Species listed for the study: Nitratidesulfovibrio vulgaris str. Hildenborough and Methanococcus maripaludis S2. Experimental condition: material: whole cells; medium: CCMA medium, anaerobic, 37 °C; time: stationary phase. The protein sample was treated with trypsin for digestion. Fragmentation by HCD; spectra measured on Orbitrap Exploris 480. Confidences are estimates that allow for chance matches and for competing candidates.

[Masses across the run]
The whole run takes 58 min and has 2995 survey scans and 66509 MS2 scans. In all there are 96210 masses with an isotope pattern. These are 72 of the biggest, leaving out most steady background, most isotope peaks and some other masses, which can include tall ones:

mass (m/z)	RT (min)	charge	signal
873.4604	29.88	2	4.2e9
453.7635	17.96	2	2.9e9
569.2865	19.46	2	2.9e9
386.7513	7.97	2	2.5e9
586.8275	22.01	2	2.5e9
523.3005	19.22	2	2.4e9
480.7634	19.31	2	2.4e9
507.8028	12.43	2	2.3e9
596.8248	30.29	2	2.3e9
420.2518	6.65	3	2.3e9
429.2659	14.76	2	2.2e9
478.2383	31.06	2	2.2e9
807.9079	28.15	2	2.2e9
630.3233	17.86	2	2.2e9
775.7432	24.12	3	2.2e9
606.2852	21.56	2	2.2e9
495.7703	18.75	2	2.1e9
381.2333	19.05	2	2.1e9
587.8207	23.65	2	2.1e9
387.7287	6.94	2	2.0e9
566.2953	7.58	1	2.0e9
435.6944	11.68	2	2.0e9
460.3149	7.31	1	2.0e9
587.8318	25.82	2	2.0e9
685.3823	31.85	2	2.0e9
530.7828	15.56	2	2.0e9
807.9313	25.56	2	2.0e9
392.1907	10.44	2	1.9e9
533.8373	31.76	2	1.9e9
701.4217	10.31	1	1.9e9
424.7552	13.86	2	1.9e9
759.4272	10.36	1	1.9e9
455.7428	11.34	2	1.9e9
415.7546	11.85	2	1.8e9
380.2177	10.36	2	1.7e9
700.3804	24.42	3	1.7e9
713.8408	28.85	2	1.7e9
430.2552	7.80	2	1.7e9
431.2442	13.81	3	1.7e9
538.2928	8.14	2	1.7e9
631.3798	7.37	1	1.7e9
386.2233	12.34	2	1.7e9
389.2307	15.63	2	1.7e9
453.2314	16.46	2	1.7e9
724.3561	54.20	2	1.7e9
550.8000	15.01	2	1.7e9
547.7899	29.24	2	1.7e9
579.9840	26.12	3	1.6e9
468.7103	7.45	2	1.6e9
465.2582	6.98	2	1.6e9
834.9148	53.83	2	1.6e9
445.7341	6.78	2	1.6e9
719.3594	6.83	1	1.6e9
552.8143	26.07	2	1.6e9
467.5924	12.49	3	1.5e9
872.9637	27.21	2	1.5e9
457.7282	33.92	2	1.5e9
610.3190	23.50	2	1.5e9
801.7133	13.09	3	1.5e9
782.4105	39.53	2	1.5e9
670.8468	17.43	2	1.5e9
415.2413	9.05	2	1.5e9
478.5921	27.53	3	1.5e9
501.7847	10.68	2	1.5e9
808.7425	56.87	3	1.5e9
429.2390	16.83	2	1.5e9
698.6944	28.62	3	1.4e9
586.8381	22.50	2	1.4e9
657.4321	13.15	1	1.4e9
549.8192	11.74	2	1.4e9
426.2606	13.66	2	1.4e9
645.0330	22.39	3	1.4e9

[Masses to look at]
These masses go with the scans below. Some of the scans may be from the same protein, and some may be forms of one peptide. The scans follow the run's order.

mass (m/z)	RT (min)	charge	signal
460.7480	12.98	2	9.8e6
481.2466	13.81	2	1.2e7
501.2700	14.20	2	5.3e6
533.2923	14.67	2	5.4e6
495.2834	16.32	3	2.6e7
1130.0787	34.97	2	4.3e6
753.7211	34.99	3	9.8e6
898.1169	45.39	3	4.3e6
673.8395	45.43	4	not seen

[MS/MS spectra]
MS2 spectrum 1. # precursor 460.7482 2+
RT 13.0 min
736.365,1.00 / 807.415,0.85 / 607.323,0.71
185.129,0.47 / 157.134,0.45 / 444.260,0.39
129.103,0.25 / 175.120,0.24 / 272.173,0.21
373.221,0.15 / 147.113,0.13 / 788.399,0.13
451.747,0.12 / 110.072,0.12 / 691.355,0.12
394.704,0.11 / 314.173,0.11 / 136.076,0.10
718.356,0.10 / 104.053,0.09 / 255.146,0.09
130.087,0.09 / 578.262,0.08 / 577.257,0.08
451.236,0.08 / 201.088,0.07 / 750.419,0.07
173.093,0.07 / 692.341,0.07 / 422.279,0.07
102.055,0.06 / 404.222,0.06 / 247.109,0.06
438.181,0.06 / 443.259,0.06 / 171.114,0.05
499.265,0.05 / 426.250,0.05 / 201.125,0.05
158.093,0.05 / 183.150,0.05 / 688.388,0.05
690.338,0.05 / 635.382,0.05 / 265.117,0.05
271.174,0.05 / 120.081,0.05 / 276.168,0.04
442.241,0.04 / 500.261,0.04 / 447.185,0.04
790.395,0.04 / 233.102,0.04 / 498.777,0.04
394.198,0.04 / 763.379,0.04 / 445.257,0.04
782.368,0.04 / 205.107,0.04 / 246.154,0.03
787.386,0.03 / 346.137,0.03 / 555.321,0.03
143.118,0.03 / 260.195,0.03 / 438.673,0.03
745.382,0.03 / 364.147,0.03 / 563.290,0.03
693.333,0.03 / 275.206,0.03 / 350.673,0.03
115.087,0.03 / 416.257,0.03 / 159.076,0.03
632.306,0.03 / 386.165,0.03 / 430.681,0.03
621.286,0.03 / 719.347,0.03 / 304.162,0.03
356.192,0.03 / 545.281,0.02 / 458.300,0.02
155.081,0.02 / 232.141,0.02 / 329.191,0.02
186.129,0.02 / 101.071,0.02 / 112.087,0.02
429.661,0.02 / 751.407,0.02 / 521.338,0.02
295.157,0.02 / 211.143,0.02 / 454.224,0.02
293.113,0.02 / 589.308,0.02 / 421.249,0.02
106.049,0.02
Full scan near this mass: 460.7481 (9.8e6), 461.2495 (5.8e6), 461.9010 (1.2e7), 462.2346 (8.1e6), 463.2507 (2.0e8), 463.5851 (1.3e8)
Matched peaks: y1 +R at 175.120, y2 +P at 272.173, y3 +T at 373.221, y4 +A at 444.260, y5 +Y at 607.323, y5^2 at 304.162, y6 +E at 736.365, b2 +LA at 185.129, b3 +E at 314.173, y1-NH3 at 158.093, y2-NH3 at 255.146, y3-NH3 at 356.192, y4-H2O at 426.250, y5-H2O at 589.308, y5-H2O^2 at 295.157, y6-H2O at 718.356, a2 at 157.134, p-H2O^2 at 451.747, AT-H2O internal at 155.081, AT internal at 173.093, AE internal at 201.088, EY-CO internal at 265.117, EY internal at 293.113, imm E at 102.055, imm R-NH3 at 112.087, imm Y at 136.076
Candidate peptides:
- LAEYATPR - 99%

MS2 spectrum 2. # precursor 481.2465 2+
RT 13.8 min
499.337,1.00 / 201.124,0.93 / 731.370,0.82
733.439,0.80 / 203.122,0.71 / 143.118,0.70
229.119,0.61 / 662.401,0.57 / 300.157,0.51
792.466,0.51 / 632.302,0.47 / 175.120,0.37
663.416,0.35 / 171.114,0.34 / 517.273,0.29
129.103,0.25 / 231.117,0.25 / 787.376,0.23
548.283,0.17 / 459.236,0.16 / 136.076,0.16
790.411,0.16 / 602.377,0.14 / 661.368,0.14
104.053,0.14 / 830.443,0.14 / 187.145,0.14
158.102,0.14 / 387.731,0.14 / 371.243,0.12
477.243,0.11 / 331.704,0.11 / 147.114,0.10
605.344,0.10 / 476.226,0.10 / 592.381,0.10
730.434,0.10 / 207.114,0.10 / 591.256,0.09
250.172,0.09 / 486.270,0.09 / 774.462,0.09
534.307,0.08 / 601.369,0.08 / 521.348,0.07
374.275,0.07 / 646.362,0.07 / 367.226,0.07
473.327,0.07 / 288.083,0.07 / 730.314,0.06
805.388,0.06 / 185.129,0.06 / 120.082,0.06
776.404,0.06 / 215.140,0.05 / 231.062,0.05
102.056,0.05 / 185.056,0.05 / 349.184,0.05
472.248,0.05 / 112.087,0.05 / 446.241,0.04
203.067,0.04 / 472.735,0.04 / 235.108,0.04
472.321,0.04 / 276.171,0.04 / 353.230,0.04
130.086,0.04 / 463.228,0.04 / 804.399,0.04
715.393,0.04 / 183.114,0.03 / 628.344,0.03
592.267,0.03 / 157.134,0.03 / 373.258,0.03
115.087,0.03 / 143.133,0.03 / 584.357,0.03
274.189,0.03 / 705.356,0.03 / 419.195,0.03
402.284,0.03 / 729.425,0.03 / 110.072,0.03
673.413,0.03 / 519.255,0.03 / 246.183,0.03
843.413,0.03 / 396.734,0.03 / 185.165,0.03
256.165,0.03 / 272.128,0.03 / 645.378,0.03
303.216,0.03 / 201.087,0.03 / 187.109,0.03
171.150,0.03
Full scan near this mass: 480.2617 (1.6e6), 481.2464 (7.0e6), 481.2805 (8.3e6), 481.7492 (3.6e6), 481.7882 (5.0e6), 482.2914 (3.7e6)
Matched peaks: y4 at 446.241, y5 +A at 517.273, y6 +D at 632.302, y7 +V at 731.370, y8 +V at 830.443, b2 +MV at 231.117, y2-H2O at 201.087, a2 at 203.122, p-NH3^2 at 472.735, imm E at 102.056, imm M at 104.053, imm R-NH3 at 112.087
Candidate peptides:
- MVVDAAREA - 80%
Likely interfering peptide: DLAYPVRK [z=2] - y1 at 147.114, b2 at 229.119, b3 at 300.157, y2 at 303.216, y3 at 402.284, y4 at 499.337, y5 at 662.401, y6 at 733.439

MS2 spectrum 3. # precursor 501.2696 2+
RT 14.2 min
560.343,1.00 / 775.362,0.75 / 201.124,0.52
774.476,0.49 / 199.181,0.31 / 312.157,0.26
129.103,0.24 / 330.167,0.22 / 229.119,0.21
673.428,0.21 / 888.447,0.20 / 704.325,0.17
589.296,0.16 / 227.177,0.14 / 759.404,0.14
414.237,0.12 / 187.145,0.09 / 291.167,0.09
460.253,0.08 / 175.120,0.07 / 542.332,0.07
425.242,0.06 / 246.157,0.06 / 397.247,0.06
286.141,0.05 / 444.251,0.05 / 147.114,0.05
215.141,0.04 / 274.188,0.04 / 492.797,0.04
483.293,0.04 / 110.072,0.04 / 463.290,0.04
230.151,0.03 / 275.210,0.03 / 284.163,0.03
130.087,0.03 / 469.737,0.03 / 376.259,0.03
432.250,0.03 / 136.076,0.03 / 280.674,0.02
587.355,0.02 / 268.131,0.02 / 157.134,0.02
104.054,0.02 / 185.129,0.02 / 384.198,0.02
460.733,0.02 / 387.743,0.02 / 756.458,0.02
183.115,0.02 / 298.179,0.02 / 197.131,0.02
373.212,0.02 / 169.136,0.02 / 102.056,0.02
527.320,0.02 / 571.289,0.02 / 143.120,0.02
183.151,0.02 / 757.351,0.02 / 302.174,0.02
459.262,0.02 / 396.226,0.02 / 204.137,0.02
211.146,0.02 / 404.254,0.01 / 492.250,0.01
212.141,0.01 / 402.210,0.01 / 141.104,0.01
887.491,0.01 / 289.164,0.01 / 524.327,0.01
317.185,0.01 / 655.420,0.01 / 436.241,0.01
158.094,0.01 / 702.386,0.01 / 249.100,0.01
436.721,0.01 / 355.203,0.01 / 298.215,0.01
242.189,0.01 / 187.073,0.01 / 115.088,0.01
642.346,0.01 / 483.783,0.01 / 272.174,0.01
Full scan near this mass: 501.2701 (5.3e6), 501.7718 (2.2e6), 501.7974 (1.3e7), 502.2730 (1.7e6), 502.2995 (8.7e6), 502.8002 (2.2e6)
Matched peaks: y1 +R at 175.120, y2 +V at 274.188, y4 +GE at 460.253, y5 +E at 589.296, y6 +D at 704.325, y7 +A at 775.362, y8 +L at 888.447, b2 +IL at 227.177, b3 +A at 298.215, y1-NH3 at 158.094, y5-H2O at 571.289, y7-H2O at 757.351, a2 at 199.181, GEV-H2O internal at 268.131, GEV internal at 286.141, imm E at 102.056
Candidate peptides:
- ILADEGEVR - 99%
Likely interfering peptide: DLTIPSTKK [z=2] - y1 at 147.114, b2 at 229.119, y2 at 275.210, b3 at 330.167, y3 at 376.259, y4 at 463.290, y5 at 560.343, y6 at 673.428, y7 at 774.476

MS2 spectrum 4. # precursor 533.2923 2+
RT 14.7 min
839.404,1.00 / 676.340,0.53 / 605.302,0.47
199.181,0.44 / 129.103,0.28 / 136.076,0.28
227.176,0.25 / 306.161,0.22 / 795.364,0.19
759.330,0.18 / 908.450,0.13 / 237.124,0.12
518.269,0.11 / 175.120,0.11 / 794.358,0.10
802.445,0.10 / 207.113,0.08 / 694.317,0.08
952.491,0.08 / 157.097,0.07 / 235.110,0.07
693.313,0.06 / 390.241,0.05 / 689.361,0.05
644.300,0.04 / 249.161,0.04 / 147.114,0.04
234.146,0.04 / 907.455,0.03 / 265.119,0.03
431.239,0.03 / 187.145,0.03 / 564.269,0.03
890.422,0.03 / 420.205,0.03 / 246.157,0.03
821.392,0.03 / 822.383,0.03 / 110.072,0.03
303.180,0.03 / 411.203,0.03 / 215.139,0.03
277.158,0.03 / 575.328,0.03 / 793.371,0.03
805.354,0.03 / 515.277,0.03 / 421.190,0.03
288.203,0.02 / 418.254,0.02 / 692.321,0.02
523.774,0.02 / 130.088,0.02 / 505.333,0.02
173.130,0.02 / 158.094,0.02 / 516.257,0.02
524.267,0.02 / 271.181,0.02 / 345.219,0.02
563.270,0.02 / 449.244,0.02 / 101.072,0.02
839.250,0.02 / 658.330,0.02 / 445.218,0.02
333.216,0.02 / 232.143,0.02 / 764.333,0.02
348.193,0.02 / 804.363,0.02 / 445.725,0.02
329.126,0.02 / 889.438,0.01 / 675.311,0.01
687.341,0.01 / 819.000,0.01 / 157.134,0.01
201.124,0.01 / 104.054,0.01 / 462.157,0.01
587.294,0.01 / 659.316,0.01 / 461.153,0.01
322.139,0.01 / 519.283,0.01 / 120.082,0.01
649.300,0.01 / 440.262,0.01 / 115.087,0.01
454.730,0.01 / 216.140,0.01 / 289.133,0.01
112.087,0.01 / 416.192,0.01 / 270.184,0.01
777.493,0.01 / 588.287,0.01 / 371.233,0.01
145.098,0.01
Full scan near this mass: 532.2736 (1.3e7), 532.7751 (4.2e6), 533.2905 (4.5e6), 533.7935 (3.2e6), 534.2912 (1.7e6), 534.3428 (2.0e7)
Matched peaks: y1 +R at 175.120, y2 +G at 232.143, y3 +A at 303.180, y4 +Q at 431.239, y5 +S at 518.269, y6 +S at 605.302, y7 +A at 676.340, y8 +Y at 839.404, y8^2 at 420.205, y9 +L at 952.491, b2 +LL at 227.176, b3 +Y at 390.241, y1-NH3 at 158.094, y6-H2O at 587.294, y7-H2O at 658.330, y7-NH3 at 659.316, y8-H2O at 821.392, y8-NH3 at 822.383, y8-H2O^2 at 411.203, a2 at 199.181, YA-CO internal at 207.113, YA internal at 235.110, LY-CO internal at 249.161, LY internal at 277.158, YAS internal at 322.139, LYA internal at 348.193, imm Q at 101.072, imm R-NH3 at 112.087, imm Y at 136.076
Candidate peptides:
- LLYASSQAGR - 99%
Likely interfering peptide: GVLTEDDVSK [z=2] - y1 at 147.114, b2 at 157.097, y2 at 234.146, b3 at 270.184, y3 at 333.216, b4 at 371.233, y5 at 563.270

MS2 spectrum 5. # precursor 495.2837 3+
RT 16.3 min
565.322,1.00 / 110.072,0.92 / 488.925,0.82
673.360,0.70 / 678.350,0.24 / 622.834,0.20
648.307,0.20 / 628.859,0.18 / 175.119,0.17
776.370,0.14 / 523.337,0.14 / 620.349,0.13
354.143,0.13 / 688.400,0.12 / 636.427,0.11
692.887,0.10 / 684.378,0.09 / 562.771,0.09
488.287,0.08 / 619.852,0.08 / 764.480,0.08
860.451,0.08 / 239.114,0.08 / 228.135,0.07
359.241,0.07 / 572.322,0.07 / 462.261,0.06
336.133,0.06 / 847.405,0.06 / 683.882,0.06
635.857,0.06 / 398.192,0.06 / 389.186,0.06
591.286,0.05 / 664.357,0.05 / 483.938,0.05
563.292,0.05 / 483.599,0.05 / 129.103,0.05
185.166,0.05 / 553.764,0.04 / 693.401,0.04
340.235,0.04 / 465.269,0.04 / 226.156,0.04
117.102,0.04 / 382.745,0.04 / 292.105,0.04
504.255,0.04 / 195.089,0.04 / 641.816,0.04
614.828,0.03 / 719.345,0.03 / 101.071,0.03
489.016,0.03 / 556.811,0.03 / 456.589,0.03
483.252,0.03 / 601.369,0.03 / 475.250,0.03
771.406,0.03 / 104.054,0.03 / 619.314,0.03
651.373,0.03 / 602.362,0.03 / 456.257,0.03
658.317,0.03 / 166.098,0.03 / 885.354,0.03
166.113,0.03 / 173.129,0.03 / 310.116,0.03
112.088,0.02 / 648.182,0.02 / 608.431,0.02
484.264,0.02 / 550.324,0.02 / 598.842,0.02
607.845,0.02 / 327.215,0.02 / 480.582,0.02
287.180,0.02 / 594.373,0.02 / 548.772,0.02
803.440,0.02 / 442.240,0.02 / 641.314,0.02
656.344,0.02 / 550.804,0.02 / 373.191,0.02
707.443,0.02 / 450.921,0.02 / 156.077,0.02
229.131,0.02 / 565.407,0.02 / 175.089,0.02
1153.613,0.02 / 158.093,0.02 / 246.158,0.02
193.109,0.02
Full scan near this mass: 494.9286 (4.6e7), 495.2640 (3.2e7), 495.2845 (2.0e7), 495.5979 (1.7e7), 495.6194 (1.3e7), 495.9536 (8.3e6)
Matched peaks: y1 +R at 175.119, y2^2 +R at 166.113, y4^2 +LE at 287.180, y7^2 +RAE at 465.269, y9^2 +VD at 572.322, y10^2 +L at 628.859, y11^2 +Q at 692.887, y11^3 at 462.261, b2 +VQ at 228.135, b8^2 at 456.257, b10 +LE at 1153.613, y1-NH3 at 158.093, y5-H2O at 684.378, y10-H2O^2 at 619.852, y10-NH3^2 at 620.349, y11-H2O^2 at 683.882, b6-H2O at 693.401, imm Q at 101.071, imm R-NH3 at 112.088
Candidate peptides:
- VQLVDRAELERR - 85%
Likely interfering peptide: HTDLRGDSLELAR [z=3] - b2 at 239.114, y2 at 246.158, b3 at 354.143, y3 at 359.241, y4 at 488.287, y5 at 601.369, y6 at 688.400, y8 at 860.451

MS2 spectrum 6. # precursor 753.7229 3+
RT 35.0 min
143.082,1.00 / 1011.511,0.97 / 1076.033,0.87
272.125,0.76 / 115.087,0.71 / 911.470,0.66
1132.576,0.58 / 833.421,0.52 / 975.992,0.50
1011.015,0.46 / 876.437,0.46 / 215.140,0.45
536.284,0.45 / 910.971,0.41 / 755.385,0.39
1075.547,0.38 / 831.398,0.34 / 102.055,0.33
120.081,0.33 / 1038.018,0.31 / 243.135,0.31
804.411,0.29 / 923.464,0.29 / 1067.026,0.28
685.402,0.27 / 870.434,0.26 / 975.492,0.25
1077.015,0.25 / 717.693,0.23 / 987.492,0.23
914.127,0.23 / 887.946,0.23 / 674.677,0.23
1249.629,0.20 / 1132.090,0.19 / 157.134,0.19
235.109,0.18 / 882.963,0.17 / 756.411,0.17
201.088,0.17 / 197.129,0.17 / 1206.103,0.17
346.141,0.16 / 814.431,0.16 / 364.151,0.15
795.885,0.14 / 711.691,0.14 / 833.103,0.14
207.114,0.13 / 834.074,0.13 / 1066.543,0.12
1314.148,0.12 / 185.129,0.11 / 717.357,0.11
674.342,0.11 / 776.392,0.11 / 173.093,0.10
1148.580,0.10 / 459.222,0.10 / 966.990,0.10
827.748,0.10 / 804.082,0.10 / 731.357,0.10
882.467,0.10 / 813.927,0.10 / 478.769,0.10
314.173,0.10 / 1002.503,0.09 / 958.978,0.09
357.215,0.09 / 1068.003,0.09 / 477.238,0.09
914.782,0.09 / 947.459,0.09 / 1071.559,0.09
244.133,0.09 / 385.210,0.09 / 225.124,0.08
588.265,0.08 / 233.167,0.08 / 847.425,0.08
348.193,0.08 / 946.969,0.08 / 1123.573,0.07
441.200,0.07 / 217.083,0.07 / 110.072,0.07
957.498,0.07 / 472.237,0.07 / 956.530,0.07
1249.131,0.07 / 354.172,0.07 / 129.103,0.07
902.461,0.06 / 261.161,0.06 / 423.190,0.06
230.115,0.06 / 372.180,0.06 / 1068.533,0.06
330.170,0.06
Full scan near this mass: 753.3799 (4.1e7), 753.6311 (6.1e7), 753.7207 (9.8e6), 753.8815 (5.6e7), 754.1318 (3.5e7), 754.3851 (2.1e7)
Matched peaks: y7 at 776.392, y13^2 at 731.357, y14^2 +E at 795.885, y15^2 +A at 831.398, y16^2 +L at 887.946, y17^2 +A at 923.464, y18^2 +A at 958.978, y19^2 +G at 987.492, y20^2 +T at 1038.018, b2 +AL at 185.129, a2 at 157.134, imm E at 102.055
Candidate peptides:
- ALTGAALAEVSMRPDGMAGVWR - 90%
Likely interfering peptide: AAEIESFLEAEGHDVLLDDRDERPGVK [z=4] - b2 at 143.082, b3 at 272.125, b4 at 385.210, y6 at 685.402, y8 at 956.530, y9 at 1071.559

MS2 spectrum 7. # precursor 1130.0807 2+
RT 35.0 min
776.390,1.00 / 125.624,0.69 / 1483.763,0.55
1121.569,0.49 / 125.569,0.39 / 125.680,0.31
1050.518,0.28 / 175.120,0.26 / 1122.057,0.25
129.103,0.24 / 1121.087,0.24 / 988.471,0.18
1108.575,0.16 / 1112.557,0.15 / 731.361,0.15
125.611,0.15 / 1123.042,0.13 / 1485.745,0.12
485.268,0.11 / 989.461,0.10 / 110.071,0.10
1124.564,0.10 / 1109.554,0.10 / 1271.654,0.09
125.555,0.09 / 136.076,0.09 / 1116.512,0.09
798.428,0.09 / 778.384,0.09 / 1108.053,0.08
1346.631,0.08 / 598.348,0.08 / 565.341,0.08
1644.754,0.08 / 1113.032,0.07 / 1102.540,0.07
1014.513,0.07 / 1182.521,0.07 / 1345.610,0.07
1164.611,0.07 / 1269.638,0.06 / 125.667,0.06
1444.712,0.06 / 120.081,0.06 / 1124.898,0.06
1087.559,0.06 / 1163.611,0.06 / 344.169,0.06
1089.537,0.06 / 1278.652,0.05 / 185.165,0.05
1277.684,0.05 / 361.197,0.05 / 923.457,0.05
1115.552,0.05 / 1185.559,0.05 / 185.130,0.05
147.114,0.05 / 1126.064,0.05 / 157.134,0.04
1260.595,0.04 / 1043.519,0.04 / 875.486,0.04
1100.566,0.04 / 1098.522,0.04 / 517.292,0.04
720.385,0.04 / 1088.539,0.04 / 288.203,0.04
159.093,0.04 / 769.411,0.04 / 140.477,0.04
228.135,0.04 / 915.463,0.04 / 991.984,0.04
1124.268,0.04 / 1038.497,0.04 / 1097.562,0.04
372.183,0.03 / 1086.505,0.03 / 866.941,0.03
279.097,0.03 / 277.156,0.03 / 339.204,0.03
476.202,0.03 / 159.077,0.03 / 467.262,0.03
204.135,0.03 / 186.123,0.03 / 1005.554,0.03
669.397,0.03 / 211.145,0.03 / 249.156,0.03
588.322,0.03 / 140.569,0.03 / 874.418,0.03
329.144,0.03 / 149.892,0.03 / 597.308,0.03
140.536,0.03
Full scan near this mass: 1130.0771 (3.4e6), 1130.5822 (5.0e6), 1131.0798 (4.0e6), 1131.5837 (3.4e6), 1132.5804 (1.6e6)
Same neutral mass as scan 6, in a different charge state and at about the same time. Shared peaks include that scan's b2, y7, y13^2 and y17^2.
Matched peaks: y1 +R at 175.120, y2 +W at 361.197, y4 +GV at 517.292, y5 +A at 588.322, y7 +GM at 776.390, y9 +PD at 988.471, y13^2 at 731.361, y17^2 at 923.457, b2 +AL at 185.130, b6 at 485.268, b7 +L at 598.348, b8 +A at 669.397, b9 +E at 798.428, b13 at 1271.654, b15 +PD at 1483.763, y2-NH3 at 344.169, y12-NH3 at 1345.610, y15-NH3 at 1644.754, b6-H2O at 467.262, b12-H2O at 1097.562, a2 at 157.134, p-H2O^2 at 1121.087, p-NH3^2 at 1121.569, AGV internal at 228.135, imm W at 159.093
Candidate peptides:
- ALTGAALAEVSMRPDGMAGVWR - 99%

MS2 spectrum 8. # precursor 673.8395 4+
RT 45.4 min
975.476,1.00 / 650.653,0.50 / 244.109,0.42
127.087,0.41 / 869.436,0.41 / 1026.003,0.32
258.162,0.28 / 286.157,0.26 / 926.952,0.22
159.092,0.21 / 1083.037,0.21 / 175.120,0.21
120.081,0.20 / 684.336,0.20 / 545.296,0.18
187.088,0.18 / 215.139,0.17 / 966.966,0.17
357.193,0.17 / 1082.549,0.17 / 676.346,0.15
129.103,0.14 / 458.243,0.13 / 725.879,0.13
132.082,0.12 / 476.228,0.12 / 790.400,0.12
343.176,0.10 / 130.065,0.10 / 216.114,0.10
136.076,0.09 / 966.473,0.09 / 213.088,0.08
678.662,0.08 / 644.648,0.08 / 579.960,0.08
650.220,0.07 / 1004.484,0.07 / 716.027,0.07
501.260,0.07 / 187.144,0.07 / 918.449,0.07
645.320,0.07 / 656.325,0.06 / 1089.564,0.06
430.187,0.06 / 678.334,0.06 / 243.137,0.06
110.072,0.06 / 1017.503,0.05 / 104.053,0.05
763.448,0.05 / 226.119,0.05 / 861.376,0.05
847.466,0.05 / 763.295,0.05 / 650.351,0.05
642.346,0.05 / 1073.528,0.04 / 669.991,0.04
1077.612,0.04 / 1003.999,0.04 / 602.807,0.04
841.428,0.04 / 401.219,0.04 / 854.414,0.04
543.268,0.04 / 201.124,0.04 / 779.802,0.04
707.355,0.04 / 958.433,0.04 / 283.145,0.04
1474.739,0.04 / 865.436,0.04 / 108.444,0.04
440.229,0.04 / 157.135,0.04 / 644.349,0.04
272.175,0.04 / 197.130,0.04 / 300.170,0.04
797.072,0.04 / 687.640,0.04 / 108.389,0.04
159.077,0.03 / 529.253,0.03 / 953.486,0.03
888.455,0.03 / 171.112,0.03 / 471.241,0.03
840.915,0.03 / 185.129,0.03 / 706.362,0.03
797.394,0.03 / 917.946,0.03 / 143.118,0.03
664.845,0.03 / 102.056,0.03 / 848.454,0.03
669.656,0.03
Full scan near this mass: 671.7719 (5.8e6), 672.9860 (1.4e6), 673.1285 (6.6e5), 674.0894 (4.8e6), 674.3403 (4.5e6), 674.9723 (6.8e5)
Matched peaks: y1 +R at 175.120, y3 +WD at 476.228, y8^2 at 545.296, y9^2 +D at 602.807, y10^2 +F at 676.346, y11^2 +V at 725.879, y12^2 +E at 790.400, y14^2 +GT at 869.436, y14^3 at 579.960, y15^2 +D at 926.952, y16^2 +P at 975.476, y16^3 at 650.653, y17^2 +T at 1026.003, y17^3 at 684.336, y18^2 +L at 1082.549, b2 +VW at 286.157, b3 +G at 343.176, b4 +W at 529.253, b5 +L at 642.346, y15-H2O^2 at 917.946, y16-H2O^2 at 966.473, y16-NH3^2 at 966.966, y18-H2O^2 at 1073.528, a2 at 258.162, a4 at 501.260, GT internal at 159.077, LT-CO internal at 187.144, LT-H2O internal at 197.130, PD internal at 213.088, LT internal at 215.139, WG-CO internal at 216.114, WG internal at 244.109, WL-CO internal at 272.175, WL internal at 300.170, GWL internal at 357.193, WLT internal at 401.219, WGW internal at 430.187, GWLT internal at 458.243, imm E at 102.056, imm F at 120.081, imm W at 159.092, y15-H2O^2 isotope at 918.449
Candidate peptides:
- VWGWLTPDGTEVFDKTLRDWDR - 99%

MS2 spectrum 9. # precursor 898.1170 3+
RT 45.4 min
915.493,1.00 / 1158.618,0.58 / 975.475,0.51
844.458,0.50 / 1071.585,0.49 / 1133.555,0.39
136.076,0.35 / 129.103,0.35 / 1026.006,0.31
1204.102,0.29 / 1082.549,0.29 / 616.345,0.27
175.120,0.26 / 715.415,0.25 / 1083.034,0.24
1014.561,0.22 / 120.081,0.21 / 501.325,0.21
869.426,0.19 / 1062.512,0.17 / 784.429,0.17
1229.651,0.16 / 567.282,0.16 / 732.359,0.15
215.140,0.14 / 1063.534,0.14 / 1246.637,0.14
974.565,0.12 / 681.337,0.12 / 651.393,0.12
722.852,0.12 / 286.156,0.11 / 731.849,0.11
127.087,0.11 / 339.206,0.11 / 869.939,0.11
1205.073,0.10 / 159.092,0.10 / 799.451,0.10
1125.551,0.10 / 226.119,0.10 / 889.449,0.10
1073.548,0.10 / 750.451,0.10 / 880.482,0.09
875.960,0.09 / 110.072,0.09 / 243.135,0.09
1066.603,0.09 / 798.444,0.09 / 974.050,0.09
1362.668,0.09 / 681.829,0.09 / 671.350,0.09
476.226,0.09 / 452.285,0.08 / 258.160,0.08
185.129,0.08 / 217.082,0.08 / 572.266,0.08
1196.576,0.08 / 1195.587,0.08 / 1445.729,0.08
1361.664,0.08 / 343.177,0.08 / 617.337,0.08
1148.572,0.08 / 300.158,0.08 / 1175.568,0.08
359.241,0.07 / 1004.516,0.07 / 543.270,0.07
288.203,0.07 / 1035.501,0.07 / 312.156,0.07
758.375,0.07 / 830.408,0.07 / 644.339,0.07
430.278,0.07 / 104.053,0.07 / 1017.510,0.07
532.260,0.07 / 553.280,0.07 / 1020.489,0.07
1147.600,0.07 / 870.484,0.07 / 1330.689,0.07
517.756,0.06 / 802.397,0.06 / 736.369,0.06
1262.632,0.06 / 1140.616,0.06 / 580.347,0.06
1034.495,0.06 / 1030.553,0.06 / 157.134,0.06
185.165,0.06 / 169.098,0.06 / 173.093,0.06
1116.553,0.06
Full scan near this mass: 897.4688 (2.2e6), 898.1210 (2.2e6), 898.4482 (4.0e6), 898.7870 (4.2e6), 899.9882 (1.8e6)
Same neutral mass as scan 8, in a different charge state and at about the same time. Shared peaks include that scan's b2, b3, y1, y3, y14^2, y16^2, y17^2 and y18^2.
Matched peaks: y1 +R at 175.120, y3 +WD at 476.226, y14^2 at 869.426, y16^2 +PD at 975.475, y17^2 +T at 1026.006, y18^2 +L at 1082.549, y19^2 +W at 1175.568, y20^2 +G at 1204.102, b2 +VW at 286.156, b3 +G at 343.177, y8-H2O at 1071.585, y18-H2O^2 at 1073.548, y20-NH3^2 at 1195.587, a2 at 258.160, WGWL internal at 543.270, imm F at 120.081, imm W at 159.092
Candidate peptides:
- VWGWLTPDGTEVFDKTLRDWDR - 90%
Likely interfering peptide: VGDDGKVLDYAIDTASGVAEVDAAALR [z=3] - y2 at 288.203, y3 at 359.241, y4 at 430.278, b6 at 572.266, y6 at 616.345, y7 at 715.415, b8 at 784.429, y8 at 844.458, y9 at 915.493, y10 at 1014.561, b10 at 1062.512, b11 at 1133.555, y12 at 1158.618, y13 at 1229.651, b12 at 1246.637, b13 at 1361.664, y15 at 1445.729

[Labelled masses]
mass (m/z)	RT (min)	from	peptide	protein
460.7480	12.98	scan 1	LAEYATPR	Lipoprotein, putative (Q72CB7)
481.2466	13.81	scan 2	MVVDAAREA (uncertain)	-
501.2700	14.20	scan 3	ILADEGEVR	histidine kinase (Q72FX1)
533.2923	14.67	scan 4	LLYASSQAGR	histidine kinase (Q72FX1)
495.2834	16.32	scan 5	VQLVDRAELERR	Lipoprotein, putative (Q72CB7)
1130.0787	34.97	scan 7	ALTGAALAEVSMRPDGMAGVWR	Lipoprotein, putative (Q72CB7)
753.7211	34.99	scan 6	ALTGAALAEVSMRPDGMAGVWR	Lipoprotein, putative (Q72CB7)
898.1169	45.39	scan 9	VWGWLTPDGTEVFDKTLRDWDR	Lipoprotein, putative (Q72CB7)
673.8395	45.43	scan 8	VWGWLTPDGTEVFDKTLRDWDR	Lipoprotein, putative (Q72CB7)

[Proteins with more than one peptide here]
- Scans 1, 5, 6, 7, 8 and 9: 4 peptides of Lipoprotein, putative (DVU_1366, Q72CB7, Nitratidesulfovibrio vulgaris). These scans cover residues 229-292 of its 301 residues.
- Scans 3 and 4: 2 peptides of histidine kinase (DVU_0092, Q72FX1, Nitratidesulfovibrio vulgaris). These scans cover residues 606-615 and 664-672 of its 1105 residues.